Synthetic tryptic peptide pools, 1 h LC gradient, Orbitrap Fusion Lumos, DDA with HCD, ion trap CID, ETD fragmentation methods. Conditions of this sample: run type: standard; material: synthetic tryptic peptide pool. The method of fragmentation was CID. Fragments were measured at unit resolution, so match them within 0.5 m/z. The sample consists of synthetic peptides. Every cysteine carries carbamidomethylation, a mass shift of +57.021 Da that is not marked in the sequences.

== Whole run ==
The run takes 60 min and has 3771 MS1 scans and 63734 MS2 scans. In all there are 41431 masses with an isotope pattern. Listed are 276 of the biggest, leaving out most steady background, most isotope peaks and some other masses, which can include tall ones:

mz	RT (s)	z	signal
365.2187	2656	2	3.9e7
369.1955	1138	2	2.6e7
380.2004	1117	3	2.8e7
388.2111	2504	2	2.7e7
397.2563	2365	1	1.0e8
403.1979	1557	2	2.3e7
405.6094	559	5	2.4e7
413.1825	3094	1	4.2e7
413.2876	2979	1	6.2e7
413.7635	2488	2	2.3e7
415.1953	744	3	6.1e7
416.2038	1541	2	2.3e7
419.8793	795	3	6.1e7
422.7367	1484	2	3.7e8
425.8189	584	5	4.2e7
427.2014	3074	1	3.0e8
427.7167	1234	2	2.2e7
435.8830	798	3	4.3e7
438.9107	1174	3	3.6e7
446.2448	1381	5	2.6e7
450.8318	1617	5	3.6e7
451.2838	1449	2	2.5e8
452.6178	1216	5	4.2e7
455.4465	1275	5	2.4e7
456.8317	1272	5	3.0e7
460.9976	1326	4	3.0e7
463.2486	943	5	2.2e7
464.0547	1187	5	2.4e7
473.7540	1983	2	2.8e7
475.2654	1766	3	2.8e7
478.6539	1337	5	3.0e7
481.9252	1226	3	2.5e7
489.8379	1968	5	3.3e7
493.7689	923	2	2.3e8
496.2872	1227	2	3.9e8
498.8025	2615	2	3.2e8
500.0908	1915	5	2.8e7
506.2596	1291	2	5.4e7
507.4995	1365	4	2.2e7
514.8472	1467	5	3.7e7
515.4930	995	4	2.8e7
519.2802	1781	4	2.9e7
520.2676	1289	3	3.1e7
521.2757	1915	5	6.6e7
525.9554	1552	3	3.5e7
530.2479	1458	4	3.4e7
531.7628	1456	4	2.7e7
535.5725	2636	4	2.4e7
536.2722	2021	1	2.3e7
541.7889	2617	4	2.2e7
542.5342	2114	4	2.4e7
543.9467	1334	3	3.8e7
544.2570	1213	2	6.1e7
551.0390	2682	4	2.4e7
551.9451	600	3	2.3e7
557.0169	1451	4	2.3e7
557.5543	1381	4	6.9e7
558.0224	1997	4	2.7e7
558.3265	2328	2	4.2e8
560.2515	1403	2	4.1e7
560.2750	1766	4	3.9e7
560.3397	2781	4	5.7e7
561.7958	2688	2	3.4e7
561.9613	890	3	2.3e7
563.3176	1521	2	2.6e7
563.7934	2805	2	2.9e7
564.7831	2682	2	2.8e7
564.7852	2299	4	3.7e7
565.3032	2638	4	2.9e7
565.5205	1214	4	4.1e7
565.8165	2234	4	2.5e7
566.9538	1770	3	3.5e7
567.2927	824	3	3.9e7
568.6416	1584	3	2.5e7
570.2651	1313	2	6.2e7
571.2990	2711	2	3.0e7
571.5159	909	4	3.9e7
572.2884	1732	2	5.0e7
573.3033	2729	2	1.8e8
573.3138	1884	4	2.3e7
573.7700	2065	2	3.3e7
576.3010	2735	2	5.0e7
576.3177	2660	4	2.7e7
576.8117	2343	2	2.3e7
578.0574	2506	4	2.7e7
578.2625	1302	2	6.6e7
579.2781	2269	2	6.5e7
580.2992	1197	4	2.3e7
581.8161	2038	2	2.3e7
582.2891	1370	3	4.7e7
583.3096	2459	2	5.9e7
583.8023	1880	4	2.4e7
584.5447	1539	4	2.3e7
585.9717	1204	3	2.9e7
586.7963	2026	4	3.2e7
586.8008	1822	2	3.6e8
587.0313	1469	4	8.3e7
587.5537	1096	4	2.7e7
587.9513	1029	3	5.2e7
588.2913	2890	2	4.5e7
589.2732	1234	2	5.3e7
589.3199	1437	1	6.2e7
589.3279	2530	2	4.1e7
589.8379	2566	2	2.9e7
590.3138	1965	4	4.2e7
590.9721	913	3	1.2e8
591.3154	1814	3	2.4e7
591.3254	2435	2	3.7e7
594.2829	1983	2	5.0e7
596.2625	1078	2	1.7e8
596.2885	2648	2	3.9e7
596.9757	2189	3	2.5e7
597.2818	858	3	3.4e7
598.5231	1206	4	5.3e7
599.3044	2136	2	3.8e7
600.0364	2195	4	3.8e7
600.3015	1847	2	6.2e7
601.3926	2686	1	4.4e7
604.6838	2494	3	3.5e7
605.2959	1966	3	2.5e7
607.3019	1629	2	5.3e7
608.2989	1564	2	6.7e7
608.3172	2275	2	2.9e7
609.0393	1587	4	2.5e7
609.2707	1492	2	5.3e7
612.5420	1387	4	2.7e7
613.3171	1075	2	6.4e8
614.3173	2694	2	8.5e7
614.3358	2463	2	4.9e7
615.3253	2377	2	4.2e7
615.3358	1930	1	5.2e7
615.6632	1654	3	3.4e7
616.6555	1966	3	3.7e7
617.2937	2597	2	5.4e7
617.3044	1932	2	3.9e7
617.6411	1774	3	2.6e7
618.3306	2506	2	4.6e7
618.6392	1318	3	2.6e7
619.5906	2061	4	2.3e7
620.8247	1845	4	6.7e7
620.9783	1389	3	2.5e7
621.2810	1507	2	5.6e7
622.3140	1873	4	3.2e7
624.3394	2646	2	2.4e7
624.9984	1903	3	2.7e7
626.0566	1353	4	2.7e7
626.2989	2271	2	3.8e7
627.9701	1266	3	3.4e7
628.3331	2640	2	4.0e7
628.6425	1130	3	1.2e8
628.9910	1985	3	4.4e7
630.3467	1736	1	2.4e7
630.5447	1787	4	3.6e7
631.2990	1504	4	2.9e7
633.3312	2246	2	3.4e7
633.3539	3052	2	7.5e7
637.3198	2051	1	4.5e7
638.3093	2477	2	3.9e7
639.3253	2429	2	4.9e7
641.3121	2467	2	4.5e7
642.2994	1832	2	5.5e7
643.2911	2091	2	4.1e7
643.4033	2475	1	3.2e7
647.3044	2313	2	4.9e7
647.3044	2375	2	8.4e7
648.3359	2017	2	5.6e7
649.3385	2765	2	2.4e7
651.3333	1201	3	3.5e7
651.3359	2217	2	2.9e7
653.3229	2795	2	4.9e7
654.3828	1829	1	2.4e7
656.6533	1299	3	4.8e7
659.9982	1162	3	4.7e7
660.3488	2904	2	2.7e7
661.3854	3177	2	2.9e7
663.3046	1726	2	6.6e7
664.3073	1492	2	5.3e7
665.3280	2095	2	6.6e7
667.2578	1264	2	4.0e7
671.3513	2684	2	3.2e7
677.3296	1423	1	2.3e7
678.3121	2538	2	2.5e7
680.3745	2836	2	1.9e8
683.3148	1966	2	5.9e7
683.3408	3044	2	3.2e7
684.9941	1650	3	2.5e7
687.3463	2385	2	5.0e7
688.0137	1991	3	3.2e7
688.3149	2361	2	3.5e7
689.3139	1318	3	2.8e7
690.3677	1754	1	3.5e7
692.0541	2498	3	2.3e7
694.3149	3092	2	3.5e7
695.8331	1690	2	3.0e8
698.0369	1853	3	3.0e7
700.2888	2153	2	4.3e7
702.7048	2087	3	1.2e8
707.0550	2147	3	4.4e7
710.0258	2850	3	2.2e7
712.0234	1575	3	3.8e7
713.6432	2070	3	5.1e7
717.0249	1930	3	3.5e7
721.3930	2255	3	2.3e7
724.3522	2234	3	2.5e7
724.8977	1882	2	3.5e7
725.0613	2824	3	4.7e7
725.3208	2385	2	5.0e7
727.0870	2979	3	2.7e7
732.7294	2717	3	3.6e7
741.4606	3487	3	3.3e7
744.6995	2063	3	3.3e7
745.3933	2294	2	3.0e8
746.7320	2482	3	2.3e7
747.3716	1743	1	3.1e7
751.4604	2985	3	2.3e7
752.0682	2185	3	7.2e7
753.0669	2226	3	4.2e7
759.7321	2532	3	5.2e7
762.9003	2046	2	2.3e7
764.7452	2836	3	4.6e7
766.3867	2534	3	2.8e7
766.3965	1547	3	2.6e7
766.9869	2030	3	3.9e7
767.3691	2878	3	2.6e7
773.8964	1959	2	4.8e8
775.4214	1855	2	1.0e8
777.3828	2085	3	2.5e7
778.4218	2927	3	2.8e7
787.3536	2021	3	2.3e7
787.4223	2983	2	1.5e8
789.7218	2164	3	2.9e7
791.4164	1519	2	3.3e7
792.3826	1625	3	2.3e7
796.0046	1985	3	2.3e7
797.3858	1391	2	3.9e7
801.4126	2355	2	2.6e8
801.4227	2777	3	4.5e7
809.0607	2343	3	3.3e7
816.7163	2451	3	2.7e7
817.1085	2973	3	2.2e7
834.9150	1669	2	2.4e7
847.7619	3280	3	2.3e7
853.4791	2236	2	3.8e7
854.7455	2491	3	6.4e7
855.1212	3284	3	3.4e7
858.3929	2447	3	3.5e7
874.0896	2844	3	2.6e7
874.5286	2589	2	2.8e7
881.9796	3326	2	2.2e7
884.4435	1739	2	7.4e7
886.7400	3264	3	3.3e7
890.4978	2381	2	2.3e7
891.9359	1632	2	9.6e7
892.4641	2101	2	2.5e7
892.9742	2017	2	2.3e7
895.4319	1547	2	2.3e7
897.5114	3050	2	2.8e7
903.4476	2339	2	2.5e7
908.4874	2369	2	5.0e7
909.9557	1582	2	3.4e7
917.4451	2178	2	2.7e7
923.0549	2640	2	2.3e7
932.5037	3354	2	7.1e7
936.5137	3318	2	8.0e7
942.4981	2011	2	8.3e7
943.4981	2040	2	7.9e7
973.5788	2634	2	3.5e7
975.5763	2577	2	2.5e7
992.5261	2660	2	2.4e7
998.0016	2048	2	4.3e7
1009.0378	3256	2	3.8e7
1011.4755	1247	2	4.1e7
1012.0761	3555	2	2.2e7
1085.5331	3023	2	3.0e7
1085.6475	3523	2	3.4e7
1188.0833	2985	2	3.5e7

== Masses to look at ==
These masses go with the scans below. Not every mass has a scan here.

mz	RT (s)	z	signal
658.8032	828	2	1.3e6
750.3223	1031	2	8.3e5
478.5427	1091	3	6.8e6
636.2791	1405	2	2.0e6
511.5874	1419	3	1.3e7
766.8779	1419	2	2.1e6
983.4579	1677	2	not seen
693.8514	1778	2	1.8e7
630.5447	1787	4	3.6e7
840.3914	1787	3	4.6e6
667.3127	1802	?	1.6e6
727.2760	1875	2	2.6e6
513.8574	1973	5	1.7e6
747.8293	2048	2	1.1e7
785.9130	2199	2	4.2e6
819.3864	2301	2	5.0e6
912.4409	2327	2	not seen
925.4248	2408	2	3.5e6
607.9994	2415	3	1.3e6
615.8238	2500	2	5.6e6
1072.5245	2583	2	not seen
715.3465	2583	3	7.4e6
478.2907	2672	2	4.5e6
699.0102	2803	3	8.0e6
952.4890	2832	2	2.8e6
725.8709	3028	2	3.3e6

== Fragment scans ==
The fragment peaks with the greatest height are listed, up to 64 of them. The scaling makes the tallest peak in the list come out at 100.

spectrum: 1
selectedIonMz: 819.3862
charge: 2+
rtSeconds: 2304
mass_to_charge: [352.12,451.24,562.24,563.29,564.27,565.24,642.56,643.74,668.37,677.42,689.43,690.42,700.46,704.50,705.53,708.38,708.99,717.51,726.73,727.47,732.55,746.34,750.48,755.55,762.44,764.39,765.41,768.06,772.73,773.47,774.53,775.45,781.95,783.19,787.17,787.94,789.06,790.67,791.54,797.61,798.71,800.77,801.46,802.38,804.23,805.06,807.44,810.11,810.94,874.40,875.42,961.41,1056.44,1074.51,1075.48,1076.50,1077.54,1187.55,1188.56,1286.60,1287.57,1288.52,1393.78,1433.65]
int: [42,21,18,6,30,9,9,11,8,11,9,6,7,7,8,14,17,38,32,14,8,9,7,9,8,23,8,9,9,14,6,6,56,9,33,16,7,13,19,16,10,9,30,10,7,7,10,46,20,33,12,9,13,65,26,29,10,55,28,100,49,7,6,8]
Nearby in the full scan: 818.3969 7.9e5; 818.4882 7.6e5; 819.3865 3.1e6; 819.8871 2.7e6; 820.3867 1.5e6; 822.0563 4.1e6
Candidate: YHFNPSQSILVM(+15.99)EG
Reliability: 0.99
Other possibilities: none close
Explained peaks: y3 at 352.12, y4 at 451.24, b4 at 562.24, b4 M+1 at 563.29, y5 at 564.27, y5 M+1 at 565.24, y6 at 677.42, b12^2 at 717.51, b6 at 746.34, y7 at 764.39, y7 M+1 at 765.41, b13^2 at 781.95, prec-H2O^2 at 810.11, b7 at 874.40, b8 at 961.41, b9-H2O at 1056.44, b9 at 1074.51, b9 M+1 at 1075.48, y10 at 1076.50, y10 M+1 at 1077.54, b10 at 1187.55, b10 M+1 at 1188.56, b11 at 1286.60, b11 M+1 at 1287.57, b12 at 1433.65

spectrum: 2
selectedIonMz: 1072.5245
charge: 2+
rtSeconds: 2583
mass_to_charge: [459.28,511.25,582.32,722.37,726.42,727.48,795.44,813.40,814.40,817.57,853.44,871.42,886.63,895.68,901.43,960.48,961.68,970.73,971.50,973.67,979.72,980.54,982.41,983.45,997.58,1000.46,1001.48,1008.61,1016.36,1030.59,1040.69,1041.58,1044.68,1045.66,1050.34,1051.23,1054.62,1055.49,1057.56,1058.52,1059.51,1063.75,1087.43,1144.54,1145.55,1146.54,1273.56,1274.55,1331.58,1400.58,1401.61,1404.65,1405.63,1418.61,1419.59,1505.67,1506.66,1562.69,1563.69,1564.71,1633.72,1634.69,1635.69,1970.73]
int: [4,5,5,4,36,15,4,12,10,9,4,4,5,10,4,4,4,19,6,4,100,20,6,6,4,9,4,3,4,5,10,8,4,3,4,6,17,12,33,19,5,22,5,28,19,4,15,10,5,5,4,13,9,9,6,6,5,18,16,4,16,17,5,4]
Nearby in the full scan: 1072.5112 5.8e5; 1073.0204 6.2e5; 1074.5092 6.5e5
Candidate: GEPAGVAGTMESPFSPGLFHR
Reliability: 0.90
Other possibilities: none close
Explained peaks: y3 at 459.28, b6 at 511.25, b7 at 582.32, b9-H2O at 722.37, y6 at 726.42, y6 M+1 at 727.48, y7-H2O at 795.44, y7 at 813.40, y15^2 at 817.57, b10-H2O at 853.44, b10 at 871.42, y17^2 at 895.68, y8 at 960.48, y19-H2O^2 at 970.73, y19^2 at 979.72, b11-H2O at 982.41, b11 at 1000.46, b11 M+1 at 1001.48, y9 at 1057.56, y9 M+1 at 1058.52, prec-H2O^2 at 1063.75, b12 at 1087.43, y10 at 1144.54, y10 M+1 at 1145.55, y11 at 1273.56, y11 M+1 at 1274.55, b14 at 1331.58, b15-H2O at 1400.58, y12 at 1404.65, y12 M+1 at 1405.63, b15 at 1418.61, b15 M+1 at 1419.59, y13 at 1505.67, y13 M+1 at 1506.66, y14 at 1562.69, y14 M+1 at 1563.69, y15 at 1633.72, y15 M+1 at 1634.69

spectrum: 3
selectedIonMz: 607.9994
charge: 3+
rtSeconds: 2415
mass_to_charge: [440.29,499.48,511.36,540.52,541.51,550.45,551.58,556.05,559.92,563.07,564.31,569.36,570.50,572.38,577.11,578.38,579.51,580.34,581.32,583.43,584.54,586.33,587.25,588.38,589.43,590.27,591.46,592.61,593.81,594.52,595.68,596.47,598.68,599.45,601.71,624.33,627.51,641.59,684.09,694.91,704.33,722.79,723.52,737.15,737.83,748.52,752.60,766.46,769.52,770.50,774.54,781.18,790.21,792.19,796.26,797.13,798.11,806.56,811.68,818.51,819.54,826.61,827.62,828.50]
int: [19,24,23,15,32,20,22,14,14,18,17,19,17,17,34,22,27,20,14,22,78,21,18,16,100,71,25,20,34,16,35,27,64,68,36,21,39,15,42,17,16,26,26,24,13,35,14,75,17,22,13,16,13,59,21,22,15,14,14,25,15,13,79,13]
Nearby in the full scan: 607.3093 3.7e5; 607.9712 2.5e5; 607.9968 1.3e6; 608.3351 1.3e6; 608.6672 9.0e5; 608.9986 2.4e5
Candidate: PAASEITGLSTAVLAAHGR
Reliability: 0.99
Other possibilities: none close
Explained peaks: y4 at 440.29, y5 at 511.36, b12^2 at 550.45, b6 at 569.36, y12^2 at 577.11, y6 at 624.33, y13^2 at 627.51, y14^2 at 684.09, y7 at 723.52, y15^2 at 748.52, y16^2 at 792.19, y17^2 at 827.62

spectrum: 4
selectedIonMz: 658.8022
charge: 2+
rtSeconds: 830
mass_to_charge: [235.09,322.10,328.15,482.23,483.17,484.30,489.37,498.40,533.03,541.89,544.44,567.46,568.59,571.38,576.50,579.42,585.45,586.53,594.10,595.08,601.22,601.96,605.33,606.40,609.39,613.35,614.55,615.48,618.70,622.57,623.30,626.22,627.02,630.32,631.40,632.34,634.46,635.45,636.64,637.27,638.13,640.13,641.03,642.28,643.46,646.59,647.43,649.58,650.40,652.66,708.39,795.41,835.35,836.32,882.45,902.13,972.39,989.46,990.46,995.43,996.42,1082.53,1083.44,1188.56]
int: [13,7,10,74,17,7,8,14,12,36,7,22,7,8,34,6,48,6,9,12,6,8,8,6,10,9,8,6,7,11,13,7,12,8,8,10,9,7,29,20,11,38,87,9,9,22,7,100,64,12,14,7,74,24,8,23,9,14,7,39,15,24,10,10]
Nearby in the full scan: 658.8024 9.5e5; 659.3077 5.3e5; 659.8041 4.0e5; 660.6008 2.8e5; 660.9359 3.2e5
Candidate: KSEHPESSLSSE
Reliability: 0.99
Other possibilities: none close
Explained peaks: y2 at 235.09, y3 at 322.10, b3-NH3 at 328.15, b4 at 482.23, b4 M+1 at 483.17, b9^2 at 498.40, b10^2 at 541.89, b5 at 579.42, b11^2 at 585.45, y6 at 609.39, prec-H2O^2 at 649.58, b6 at 708.39, b7 at 795.41, y8 at 835.35, y8 M+1 at 836.32, b8 at 882.45, y9 at 972.39, b9 at 995.43, b9 M+1 at 996.42, b10 at 1082.53, y11 at 1188.56

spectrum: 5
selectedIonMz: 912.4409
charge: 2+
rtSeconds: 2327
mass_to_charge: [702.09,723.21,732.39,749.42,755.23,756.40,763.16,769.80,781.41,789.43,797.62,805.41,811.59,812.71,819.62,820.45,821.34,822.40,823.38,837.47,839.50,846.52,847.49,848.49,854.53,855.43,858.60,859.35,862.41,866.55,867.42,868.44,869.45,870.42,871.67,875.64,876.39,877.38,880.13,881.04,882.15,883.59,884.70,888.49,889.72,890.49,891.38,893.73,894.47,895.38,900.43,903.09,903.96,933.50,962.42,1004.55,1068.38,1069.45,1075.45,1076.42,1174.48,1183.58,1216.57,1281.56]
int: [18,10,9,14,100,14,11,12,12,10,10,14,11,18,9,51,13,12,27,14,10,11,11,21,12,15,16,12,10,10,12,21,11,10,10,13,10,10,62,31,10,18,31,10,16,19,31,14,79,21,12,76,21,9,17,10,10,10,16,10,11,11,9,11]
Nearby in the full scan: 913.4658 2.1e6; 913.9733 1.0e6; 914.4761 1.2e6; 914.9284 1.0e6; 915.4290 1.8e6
Candidate: M(+15.99)INQFVLAAGCAADQAK
Reliability: 0.90
Other possibilities: none close
Explained peaks: b6-NH3 at 732.39, b6 at 749.42, y7 at 763.16, y8 at 820.45, y8 M+1 at 821.34, b7 at 862.41, y9 at 891.38, prec-H2O^2 at 903.09, b8 at 933.50, y10 at 962.42, b9 at 1004.55, y11 at 1075.45, y11 M+1 at 1076.42, y12 at 1174.48

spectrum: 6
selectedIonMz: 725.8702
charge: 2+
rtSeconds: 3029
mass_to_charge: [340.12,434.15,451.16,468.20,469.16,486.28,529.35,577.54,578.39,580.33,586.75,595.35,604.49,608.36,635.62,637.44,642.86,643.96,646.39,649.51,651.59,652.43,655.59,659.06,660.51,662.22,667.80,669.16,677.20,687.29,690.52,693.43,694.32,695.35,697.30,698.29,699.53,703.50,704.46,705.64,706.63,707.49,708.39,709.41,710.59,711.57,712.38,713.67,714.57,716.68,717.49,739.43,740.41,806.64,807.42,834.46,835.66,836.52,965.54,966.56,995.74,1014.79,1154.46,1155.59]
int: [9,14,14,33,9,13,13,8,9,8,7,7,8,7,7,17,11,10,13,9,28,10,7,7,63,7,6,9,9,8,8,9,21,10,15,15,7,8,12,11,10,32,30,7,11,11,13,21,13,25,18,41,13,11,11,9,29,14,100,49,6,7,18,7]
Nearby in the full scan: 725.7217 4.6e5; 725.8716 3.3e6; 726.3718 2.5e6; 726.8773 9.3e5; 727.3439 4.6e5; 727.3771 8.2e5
Candidate: ENNQPEPLHLFL
Reliability: 0.99
Other possibilities: none close
Explained peaks: b3-H2O at 340.12, b4-H2O at 468.20, b4 at 486.28, y4 at 529.35, y10-H2O^2 at 595.35, y10^2 at 604.49, b11^2 at 660.51, b6-H2O at 694.32, b6-H2O M+1 at 695.35, b6 at 712.38, y6 at 739.43, y6 M+1 at 740.41, y8 at 965.54, y8 M+1 at 966.56

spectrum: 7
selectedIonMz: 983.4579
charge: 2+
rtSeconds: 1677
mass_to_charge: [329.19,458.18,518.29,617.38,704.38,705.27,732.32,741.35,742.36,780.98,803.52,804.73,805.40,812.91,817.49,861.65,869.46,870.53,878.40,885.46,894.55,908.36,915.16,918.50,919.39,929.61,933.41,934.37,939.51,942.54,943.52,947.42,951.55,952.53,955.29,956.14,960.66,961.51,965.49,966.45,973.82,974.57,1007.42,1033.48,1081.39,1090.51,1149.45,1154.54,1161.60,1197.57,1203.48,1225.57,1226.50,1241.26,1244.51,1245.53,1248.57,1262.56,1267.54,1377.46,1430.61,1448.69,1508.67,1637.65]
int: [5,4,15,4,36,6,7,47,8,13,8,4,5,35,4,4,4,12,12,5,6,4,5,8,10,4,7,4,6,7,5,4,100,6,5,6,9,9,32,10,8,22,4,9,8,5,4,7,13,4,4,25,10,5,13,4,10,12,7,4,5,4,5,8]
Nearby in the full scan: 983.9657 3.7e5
Candidate: DLESGSESGADTISVNQTR
Reliability: 0.99
Other possibilities: none close
Explained peaks: y4 at 518.29, y5 at 617.38, y6 at 704.38, y6 M+1 at 705.27, b8 at 805.40, y7 at 817.49, y17^2 at 869.46, y8 at 918.50, b10 at 933.41, b10 M+1 at 934.37, prec-H2O^2 at 974.57, y9 at 1033.48, b12 at 1149.45, y11 at 1161.60, b13-H2O at 1244.51, y12 at 1248.57, b13 at 1262.56, b15-H2O at 1430.61, b15 at 1448.69

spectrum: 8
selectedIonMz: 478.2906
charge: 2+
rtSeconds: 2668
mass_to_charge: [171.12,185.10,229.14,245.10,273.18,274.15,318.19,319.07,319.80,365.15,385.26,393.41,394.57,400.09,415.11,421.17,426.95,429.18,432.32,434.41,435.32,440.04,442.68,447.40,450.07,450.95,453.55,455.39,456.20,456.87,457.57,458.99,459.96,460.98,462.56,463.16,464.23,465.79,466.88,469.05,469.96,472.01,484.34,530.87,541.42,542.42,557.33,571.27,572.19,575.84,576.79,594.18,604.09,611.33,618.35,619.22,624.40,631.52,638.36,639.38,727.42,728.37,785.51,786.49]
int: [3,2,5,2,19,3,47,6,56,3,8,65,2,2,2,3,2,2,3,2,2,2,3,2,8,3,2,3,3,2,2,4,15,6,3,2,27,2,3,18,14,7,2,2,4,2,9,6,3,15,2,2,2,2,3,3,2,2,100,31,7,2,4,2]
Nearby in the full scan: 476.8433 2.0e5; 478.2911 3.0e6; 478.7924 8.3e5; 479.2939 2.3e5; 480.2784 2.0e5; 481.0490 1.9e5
Candidate: GLFPGVRPL
Reliability: 0.99
Other possibilities: none close
Explained peaks: b2 at 171.12, y2 at 229.14, b3 at 318.19, y6^2 at 319.80, y3 at 385.26, y7^2 at 393.41, prec-H2O^2 at 469.05, y4 at 484.34, y5 at 541.42, y5 M+1 at 542.42, b6 at 571.27, y6 at 638.36, y6 M+1 at 639.38, b7 at 727.42, b7 M+1 at 728.37, y7 at 785.51, y7 M+1 at 786.49

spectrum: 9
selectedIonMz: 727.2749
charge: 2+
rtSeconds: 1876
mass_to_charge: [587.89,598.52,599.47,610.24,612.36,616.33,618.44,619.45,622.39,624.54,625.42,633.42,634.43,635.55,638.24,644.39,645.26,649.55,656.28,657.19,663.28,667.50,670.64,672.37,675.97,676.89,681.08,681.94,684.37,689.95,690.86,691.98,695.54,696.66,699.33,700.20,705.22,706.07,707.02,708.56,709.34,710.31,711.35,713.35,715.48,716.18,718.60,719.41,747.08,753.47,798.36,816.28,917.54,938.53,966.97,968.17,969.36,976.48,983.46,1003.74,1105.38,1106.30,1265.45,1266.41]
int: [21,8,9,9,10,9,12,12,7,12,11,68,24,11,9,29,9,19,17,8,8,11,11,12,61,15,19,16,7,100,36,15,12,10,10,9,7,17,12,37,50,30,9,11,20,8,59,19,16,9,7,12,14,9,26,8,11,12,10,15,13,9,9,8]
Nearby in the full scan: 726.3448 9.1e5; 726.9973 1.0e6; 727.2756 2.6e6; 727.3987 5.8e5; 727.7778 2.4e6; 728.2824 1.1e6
Candidate: WFHNACCECIG
Reliability: 0.99
Other possibilities: none close
Explained peaks: b9^2 at 633.42, y5 at 638.24, b5 at 656.28, b5 M+1 at 657.19, b10^2 at 689.95, prec-H2O^2 at 718.60, b6 at 816.28, b7 at 976.48, y8 at 983.46, b8 at 1105.38, b8 M+1 at 1106.30, b9 at 1265.45, b9 M+1 at 1266.41

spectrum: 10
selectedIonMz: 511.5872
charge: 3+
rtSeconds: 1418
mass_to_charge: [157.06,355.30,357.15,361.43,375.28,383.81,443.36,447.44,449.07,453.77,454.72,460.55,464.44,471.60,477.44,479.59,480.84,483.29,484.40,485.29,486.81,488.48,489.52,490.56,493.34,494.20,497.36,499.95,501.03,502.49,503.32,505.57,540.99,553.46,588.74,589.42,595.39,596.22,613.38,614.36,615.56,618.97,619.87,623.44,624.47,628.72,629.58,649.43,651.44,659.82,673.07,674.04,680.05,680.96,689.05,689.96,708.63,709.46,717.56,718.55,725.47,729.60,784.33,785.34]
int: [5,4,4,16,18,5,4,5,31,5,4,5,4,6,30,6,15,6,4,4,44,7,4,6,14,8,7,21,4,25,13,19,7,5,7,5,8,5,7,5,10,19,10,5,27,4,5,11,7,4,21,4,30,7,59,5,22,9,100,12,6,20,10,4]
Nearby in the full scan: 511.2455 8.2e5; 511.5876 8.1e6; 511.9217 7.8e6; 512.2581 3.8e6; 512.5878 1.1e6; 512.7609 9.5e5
Candidate: VGEAAHALGNTGHEIG
Reliability: 0.99
Other possibilities: none close
Explained peaks: b2 at 157.06, b4 at 357.15, b8^2 at 375.28, y9^2 or b14^3 at 449.07, b15^3 at 486.81, b11-H2O^2 at 502.49, prec-H2O^3 at 505.57, y11^2 at 553.46, y6 at 613.38, y13^2 at 624.47, b14^2 at 673.07, y14-H2O^2 at 680.05, y14^2 at 689.05, y15^2 at 717.56, b15^2 at 729.60, y8 at 784.33, y8 M+1 at 785.34

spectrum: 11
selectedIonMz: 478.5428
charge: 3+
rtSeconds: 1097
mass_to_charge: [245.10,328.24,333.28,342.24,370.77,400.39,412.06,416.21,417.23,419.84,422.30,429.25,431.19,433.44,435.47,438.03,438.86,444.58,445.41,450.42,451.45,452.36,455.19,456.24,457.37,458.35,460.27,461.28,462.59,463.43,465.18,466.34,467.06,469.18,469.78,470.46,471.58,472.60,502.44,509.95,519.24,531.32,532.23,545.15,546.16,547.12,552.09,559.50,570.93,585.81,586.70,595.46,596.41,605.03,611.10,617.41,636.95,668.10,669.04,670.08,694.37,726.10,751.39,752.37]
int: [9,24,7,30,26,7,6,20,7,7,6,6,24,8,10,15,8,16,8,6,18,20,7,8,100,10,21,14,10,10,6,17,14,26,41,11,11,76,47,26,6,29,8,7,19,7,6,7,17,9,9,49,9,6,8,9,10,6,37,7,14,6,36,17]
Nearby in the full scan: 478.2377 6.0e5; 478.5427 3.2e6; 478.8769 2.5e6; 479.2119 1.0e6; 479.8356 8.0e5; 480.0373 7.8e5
Candidate: PM(+15.99)ADDHGYDAVAR
Reliability: 0.99
Other possibilities: none close
Explained peaks: b2 at 245.10, y3-NH3 at 328.24, b6^2 at 342.24, b7^2 at 370.77, y4 at 416.21, y4 M+1 at 417.23, b4 at 431.19, b8^2 at 452.36, prec-H2O^3 at 472.60, y9^2 at 502.44, b9^2 at 509.95, y5 at 531.32, y5 M+1 at 532.23, b10^2 at 545.15, b5 at 546.16, b5 M+1 at 547.12, y11^2 at 595.46, y12^2 at 669.04, y6 at 694.37, y7 at 751.39, y7 M+1 at 752.37

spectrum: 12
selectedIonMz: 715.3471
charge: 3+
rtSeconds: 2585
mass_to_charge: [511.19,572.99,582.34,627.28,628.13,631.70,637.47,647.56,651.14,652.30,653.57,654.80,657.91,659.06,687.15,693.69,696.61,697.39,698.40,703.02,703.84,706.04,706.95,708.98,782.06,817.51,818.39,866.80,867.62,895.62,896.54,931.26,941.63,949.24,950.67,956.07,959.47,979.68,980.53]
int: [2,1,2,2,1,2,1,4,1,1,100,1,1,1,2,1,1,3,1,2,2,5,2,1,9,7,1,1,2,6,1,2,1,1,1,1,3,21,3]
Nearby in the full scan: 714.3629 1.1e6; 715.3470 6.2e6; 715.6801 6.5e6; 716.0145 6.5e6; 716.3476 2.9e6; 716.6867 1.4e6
The same neutral mass as scan 2, at another charge and at about the same time. The peaks in common include that scan's b7, y15^2, y17^2 and y19^2.
Candidate: GEPAGVAGTMESPFSPGLFHR
Reliability: 0.90
Other possibilities: none close
Explained peaks: b7 at 582.34, y19^3 at 653.57, y12^2 at 703.02, y14^2 at 782.06, y15^2 at 817.51, y17^2 at 895.62, y18^2 at 931.26, y19^2 at 979.68

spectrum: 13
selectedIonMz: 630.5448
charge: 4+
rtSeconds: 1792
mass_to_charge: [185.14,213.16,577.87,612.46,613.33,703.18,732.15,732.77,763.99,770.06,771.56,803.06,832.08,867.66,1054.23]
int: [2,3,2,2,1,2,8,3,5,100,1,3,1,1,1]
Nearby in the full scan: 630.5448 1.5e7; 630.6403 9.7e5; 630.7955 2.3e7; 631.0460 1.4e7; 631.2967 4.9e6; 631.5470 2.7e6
Candidate: LVLSDEEASFESEQANKDHNEK
Reliability: 0.90
Other possibilities: none close
Explained peaks: b2 at 213.16, y19^3 at 732.15, y20^3 or y6 at 770.06, y21^3 at 803.06

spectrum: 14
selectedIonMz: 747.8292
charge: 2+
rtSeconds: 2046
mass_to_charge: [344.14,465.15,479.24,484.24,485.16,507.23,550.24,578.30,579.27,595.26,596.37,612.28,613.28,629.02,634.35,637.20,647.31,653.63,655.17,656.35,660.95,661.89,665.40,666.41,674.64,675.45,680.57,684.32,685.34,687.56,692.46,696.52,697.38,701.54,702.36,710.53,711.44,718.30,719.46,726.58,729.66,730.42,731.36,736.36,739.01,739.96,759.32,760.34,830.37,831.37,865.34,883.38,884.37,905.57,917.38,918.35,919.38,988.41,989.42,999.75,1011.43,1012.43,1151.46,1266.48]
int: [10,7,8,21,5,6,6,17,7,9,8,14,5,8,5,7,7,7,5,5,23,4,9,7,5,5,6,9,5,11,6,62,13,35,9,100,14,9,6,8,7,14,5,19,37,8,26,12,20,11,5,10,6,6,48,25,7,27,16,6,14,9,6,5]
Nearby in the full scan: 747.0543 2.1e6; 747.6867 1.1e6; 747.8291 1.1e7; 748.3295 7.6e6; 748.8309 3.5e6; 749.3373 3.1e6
Candidate: LDDYASAFQGHDVG
Reliability: 0.99
Other possibilities: none close
Explained peaks: b3 at 344.14, a4 at 479.24, y5 at 484.24, y5 M+1 at 485.16, b4 at 507.23, a5 at 550.24, b5 at 578.30, b5 M+1 at 579.27, y6-NH3 at 595.26, y6 at 612.28, y6 M+1 at 613.28, a6 at 637.20, b6-H2O at 647.31, b12^2 at 660.95, b6 at 665.40, b13-H2O^2 at 701.54, b13^2 at 710.53, b7-H2O at 718.30, b7 at 736.36, prec-H2O^2 at 739.01, y7 at 759.32, y7 M+1 at 760.34, y8 at 830.37, y8 M+1 at 831.37, b8-H2O at 865.34, b8 at 883.38, b8 M+1 at 884.37, y9 at 917.38, y9 M+1 at 918.35, y10 at 988.41, y10 M+1 at 989.42, b9 at 1011.43, b9 M+1 at 1012.43, y11 at 1151.46, y12 at 1266.48

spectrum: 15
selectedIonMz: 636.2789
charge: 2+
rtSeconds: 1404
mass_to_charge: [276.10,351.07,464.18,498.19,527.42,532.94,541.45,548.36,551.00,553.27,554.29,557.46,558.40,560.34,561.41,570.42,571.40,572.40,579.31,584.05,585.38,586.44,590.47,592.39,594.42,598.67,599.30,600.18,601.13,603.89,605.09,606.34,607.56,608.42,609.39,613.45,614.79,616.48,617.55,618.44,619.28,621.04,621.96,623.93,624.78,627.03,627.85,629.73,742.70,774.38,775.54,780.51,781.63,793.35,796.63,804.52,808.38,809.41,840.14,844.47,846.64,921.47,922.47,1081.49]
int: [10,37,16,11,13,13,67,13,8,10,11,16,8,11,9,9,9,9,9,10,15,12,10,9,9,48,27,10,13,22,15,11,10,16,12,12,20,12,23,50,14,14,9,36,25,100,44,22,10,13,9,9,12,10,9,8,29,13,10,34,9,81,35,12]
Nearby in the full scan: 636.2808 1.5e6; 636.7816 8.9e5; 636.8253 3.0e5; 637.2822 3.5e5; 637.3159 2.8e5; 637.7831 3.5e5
Candidate: NM(+15.99)VHPNVICDG
Reliability: 0.99
Other possibilities: none close
Explained peaks: y3 at 351.07, y4 at 464.18, b4 at 498.19, b9^2 at 541.45, y10^2 at 579.31, b10^2 at 598.67, prec-H2O^2 at 627.03, y7 at 774.38, b7 at 808.38, b7 M+1 at 809.41, b8 at 921.47, b8 M+1 at 922.47, b9 at 1081.49

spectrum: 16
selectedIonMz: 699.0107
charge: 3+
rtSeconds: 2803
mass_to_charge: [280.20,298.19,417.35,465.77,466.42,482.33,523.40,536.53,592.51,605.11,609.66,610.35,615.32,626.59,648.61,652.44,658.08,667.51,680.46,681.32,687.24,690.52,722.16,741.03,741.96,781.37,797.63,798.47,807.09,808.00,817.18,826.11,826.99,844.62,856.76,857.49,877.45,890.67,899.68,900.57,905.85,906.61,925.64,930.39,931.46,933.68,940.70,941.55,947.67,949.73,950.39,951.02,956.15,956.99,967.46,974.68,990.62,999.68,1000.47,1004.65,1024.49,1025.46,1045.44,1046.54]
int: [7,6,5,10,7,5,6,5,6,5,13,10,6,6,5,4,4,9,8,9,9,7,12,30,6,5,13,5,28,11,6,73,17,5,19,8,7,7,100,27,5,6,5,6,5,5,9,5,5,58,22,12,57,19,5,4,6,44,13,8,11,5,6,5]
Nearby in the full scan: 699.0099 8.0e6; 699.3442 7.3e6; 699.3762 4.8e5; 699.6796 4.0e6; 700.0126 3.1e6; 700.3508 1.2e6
Candidate: PSIFGIFDGHGGETAAEYVK
Reliability: 0.99
Other possibilities: none close
Explained peaks: b3-H2O at 280.20, b3 at 298.19, b6 at 615.32, y13^2 at 667.51, y6 at 680.46, y14^2 at 741.03, y7 at 781.37, y15^2 at 797.63, y16^2 at 826.11, b8 at 877.45, y17^2 at 899.68, b18^2 at 925.64, y9-NH3 at 950.39, y18^2 at 956.15, y9 at 967.46, y19^2 at 999.68, y10 at 1024.49, y10 M+1 at 1025.46

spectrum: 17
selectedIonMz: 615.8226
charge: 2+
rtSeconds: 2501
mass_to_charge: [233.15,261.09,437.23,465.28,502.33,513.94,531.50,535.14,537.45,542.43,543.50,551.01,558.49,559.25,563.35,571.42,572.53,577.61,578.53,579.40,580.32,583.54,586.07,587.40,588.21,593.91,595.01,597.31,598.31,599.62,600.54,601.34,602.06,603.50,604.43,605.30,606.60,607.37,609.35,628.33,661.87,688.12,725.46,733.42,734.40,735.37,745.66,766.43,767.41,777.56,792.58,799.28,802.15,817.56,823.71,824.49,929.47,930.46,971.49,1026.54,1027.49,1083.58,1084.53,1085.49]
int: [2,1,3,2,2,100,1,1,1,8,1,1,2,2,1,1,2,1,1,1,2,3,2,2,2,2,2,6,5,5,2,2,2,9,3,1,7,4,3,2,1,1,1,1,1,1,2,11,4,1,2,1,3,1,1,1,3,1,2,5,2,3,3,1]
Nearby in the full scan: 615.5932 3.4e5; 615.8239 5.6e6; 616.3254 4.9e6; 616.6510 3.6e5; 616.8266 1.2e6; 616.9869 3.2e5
Candidate: FGPYYTEILK
Reliability: 0.99
Other possibilities: none close
Explained peaks: a4 at 437.23, y4 at 502.33, y8^2 at 513.94, y9^2 at 542.43, y5 at 603.50, y5 M+1 at 604.43, b5 at 628.33, y6 at 766.43, y6 M+1 at 767.41, y7 at 929.47, y7 M+1 at 930.46, y8 at 1026.54, y8 M+1 at 1027.49, y9 at 1083.58, b9 at 1084.53, b9 M+1 at 1085.49

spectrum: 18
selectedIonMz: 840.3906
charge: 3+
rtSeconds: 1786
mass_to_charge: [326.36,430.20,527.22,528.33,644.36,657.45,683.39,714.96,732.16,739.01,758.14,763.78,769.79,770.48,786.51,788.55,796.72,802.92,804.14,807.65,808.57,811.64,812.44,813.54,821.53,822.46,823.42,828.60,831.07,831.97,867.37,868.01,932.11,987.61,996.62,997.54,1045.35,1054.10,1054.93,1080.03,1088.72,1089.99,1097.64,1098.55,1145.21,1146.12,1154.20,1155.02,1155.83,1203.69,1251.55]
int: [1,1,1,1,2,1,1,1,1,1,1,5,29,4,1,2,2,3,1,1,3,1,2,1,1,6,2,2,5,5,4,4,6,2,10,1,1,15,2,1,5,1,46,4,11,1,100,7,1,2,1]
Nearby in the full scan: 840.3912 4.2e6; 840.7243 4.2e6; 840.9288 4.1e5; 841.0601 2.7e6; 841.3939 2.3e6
Candidate: LVLSDEEASFESEQANKDHNEK
Reliability: 0.99
Other possibilities: none close
Explained peaks: y20^3 at 769.79, y6 at 770.48, y21^3 at 802.92, y14^2 at 831.97, y16^2 at 932.11, y17^2 at 996.62, y18^2 at 1054.10, y19^2 at 1097.64, y20-H2O^2 at 1145.21, y20^2 at 1154.20, y21^2 at 1203.69

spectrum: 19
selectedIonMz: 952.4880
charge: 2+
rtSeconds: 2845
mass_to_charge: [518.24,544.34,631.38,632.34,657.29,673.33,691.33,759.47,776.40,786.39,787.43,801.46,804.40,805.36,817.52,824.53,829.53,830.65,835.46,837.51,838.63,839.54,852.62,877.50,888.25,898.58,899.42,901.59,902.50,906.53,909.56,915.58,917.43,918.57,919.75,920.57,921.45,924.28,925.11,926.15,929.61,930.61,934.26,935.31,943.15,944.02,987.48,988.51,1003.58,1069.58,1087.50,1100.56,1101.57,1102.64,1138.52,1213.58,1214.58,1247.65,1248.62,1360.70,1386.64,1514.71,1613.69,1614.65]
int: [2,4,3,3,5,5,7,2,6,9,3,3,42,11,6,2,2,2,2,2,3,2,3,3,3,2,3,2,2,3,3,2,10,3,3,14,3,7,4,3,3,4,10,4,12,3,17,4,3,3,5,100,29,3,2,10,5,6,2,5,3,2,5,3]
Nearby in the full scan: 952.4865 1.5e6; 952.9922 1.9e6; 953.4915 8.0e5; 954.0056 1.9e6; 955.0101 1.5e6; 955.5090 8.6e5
Candidate: SSCDLQILDAAIVEKIE
Reliability: 0.90
Other possibilities: none close
Explained peaks: y4 at 518.24, b6-H2O at 673.33, b6 at 691.33, b7-H2O at 786.39, y7 at 801.46, b7 at 804.40, b7 M+1 at 805.36, b8-H2O at 899.42, b8 at 917.43, b8 M+1 at 918.57, prec-H2O^2 at 943.15, y9 at 987.48, y9 M+1 at 988.51, y10 at 1100.56, y10 M+1 at 1101.57, y11 at 1213.58, y11 M+1 at 1214.58, b13 at 1386.64

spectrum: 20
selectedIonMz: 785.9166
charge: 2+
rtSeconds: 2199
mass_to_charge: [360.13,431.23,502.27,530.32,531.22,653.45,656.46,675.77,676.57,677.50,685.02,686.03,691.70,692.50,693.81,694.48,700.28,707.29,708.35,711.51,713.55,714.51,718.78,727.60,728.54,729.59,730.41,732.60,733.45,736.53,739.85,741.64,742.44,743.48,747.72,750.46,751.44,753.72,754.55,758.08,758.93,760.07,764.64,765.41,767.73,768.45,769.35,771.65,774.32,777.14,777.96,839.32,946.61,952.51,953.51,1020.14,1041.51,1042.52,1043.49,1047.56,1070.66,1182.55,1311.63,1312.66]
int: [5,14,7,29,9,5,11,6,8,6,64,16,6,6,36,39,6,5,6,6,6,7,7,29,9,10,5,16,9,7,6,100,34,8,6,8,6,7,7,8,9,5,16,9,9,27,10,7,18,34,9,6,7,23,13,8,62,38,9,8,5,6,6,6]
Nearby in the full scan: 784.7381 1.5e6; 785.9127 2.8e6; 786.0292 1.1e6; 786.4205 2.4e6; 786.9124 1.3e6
Candidate: MEVAVPVKQEAEGLA
Reliability: 0.90
Other possibilities: none close
Explained peaks: b3 at 360.13, b4 at 431.23, a5 at 502.27, b5 at 530.32, b5 M+1 at 531.22, b13^2 at 685.02, y7-NH3 at 700.28, b7-H2O at 708.35, b14^2 at 741.64, prec-H2O^2 at 777.14, y10 at 1041.51, y10 M+1 at 1042.52, b11 at 1182.55, b12 at 1311.63, b12 M+1 at 1312.66

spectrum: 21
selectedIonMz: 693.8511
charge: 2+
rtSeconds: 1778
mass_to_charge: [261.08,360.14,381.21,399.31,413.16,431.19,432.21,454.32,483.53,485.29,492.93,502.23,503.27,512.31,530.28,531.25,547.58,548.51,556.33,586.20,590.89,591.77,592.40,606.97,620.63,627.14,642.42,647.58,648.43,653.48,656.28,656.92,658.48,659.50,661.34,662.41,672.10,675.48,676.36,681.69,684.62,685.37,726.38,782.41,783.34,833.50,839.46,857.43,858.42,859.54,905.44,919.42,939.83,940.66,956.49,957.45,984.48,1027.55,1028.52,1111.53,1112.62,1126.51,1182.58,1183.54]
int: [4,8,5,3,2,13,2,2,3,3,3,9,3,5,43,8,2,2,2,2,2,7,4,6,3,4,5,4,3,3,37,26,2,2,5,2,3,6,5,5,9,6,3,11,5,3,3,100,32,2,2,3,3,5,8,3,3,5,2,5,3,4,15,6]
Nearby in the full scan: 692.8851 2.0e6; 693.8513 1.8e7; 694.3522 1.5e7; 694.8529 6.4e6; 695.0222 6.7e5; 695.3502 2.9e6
Compared with scan 20, this peptide measures about 184.13 Da lighter. Shared peaks include scan 20's b3, b4, b5 and b11. Moved by the same mass: scan 20's y10 to 857.43 (y8 here).
Candidate: MEVAVPVKQEAEG
Reliability: 0.99
Other possibilities: none close
Explained peaks: b2 at 261.08, b3 at 360.14, b4-H2O at 413.16, b4 at 431.19, b4 M+1 at 432.21, a5 at 502.23, b5-H2O at 512.31, b5 at 530.28, b5 M+1 at 531.25, b12^2 at 656.28, y6 at 661.34, y6 M+1 at 662.41, prec-H2O^2 at 684.62, b7 at 726.38, y8-H2O at 839.46, y8 at 857.43, y8 M+1 at 858.42, y9 at 956.49, y9 M+1 at 957.45, y10 at 1027.55, y10 M+1 at 1028.52, b10 at 1111.53, b10 M+1 at 1112.62, y11 at 1126.51, b11 at 1182.58, b11 M+1 at 1183.54

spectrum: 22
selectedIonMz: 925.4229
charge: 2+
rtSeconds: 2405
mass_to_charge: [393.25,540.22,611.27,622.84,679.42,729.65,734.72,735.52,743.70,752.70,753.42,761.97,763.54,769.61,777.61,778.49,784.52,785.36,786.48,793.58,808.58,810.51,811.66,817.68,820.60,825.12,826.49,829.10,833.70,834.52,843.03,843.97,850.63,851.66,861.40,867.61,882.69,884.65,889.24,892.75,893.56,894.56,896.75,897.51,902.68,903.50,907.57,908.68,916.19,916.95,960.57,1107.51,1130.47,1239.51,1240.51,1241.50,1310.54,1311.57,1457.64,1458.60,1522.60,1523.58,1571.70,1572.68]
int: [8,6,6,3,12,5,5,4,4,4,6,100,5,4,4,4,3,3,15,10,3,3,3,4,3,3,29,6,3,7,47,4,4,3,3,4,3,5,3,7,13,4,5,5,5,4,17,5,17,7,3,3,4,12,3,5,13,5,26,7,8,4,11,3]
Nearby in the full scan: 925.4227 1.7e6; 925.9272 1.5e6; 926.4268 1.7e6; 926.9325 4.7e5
Candidate: VVEPGEQEHSFAFNIM(+15.99)
Reliability: 0.99
Other possibilities: none close
Explained peaks: y3 at 393.25, y4 at 540.22, y13^2 at 761.97, b14^2 at 786.48, y14^2 at 826.49, b15^2 at 843.03, prec-H2O^2 at 916.19, y10 or b11 at 1239.51, b12 at 1310.54, b12 M+1 at 1311.57, b13 at 1457.64, b13 M+1 at 1458.60, y13 at 1522.60, y13 M+1 at 1523.58, b14 at 1571.70, b14 M+1 at 1572.68

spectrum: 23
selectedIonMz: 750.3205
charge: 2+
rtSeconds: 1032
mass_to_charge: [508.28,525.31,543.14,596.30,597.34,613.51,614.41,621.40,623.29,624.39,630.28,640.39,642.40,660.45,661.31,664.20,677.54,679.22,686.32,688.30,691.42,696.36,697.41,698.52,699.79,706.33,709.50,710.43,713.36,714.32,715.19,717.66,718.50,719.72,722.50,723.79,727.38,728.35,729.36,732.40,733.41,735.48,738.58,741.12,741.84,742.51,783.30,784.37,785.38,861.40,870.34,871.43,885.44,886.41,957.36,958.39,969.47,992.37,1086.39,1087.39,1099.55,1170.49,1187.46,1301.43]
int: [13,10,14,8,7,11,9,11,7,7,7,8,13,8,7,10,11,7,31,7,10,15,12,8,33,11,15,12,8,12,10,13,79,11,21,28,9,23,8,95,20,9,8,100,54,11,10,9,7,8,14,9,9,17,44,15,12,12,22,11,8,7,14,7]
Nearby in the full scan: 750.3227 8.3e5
Candidate: TPNTESSCDLM(+15.99)TK
Reliability: 0.99
Other possibilities: none close
Explained peaks: y4 at 508.28, b5 at 543.14, y5 at 623.29, b6 at 630.28, y12^2 at 699.79, prec-H2O^2 at 741.12, y6 at 783.30, y7 at 870.34, y7 M+1 at 871.43, y8 at 957.36, y8 M+1 at 958.39, b9 at 992.37, y9 at 1086.39, y10-NH3 at 1170.49, y10 at 1187.46, y11 at 1301.43

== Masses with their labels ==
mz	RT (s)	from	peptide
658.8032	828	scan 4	KSEHPESSLSSE
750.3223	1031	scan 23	TPNTESSCDLM(+15.99)TK
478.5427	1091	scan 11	PM(+15.99)ADDHGYDAVAR
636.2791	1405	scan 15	NM(+15.99)VHPNVICDG
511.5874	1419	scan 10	VGEAAHALGNTGHEIG
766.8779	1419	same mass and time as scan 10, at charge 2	VGEAAHALGNTGHEIG
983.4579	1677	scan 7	DLESGSESGADTISVNQTR
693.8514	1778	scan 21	MEVAVPVKQEAEG
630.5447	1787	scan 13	LVLSDEEASFESEQANKDHNEK
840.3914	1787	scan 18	LVLSDEEASFESEQANKDHNEK
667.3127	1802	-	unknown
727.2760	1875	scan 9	WFHNACCECIG
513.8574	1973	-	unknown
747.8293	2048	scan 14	LDDYASAFQGHDVG
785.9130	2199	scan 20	MEVAVPVKQEAEGLA
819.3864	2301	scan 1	YHFNPSQSILVM(+15.99)EG
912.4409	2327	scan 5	M(+15.99)INQFVLAAGCAADQAK
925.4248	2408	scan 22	VVEPGEQEHSFAFNIM(+15.99)
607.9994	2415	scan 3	PAASEITGLSTAVLAAHGR
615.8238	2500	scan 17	FGPYYTEILK
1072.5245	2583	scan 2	GEPAGVAGTMESPFSPGLFHR
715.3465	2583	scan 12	GEPAGVAGTMESPFSPGLFHR
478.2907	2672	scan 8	GLFPGVRPL
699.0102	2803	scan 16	PSIFGIFDGHGGETAAEYVK
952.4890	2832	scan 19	SSCDLQILDAAIVEKIE
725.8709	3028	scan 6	ENNQPEPLHLFL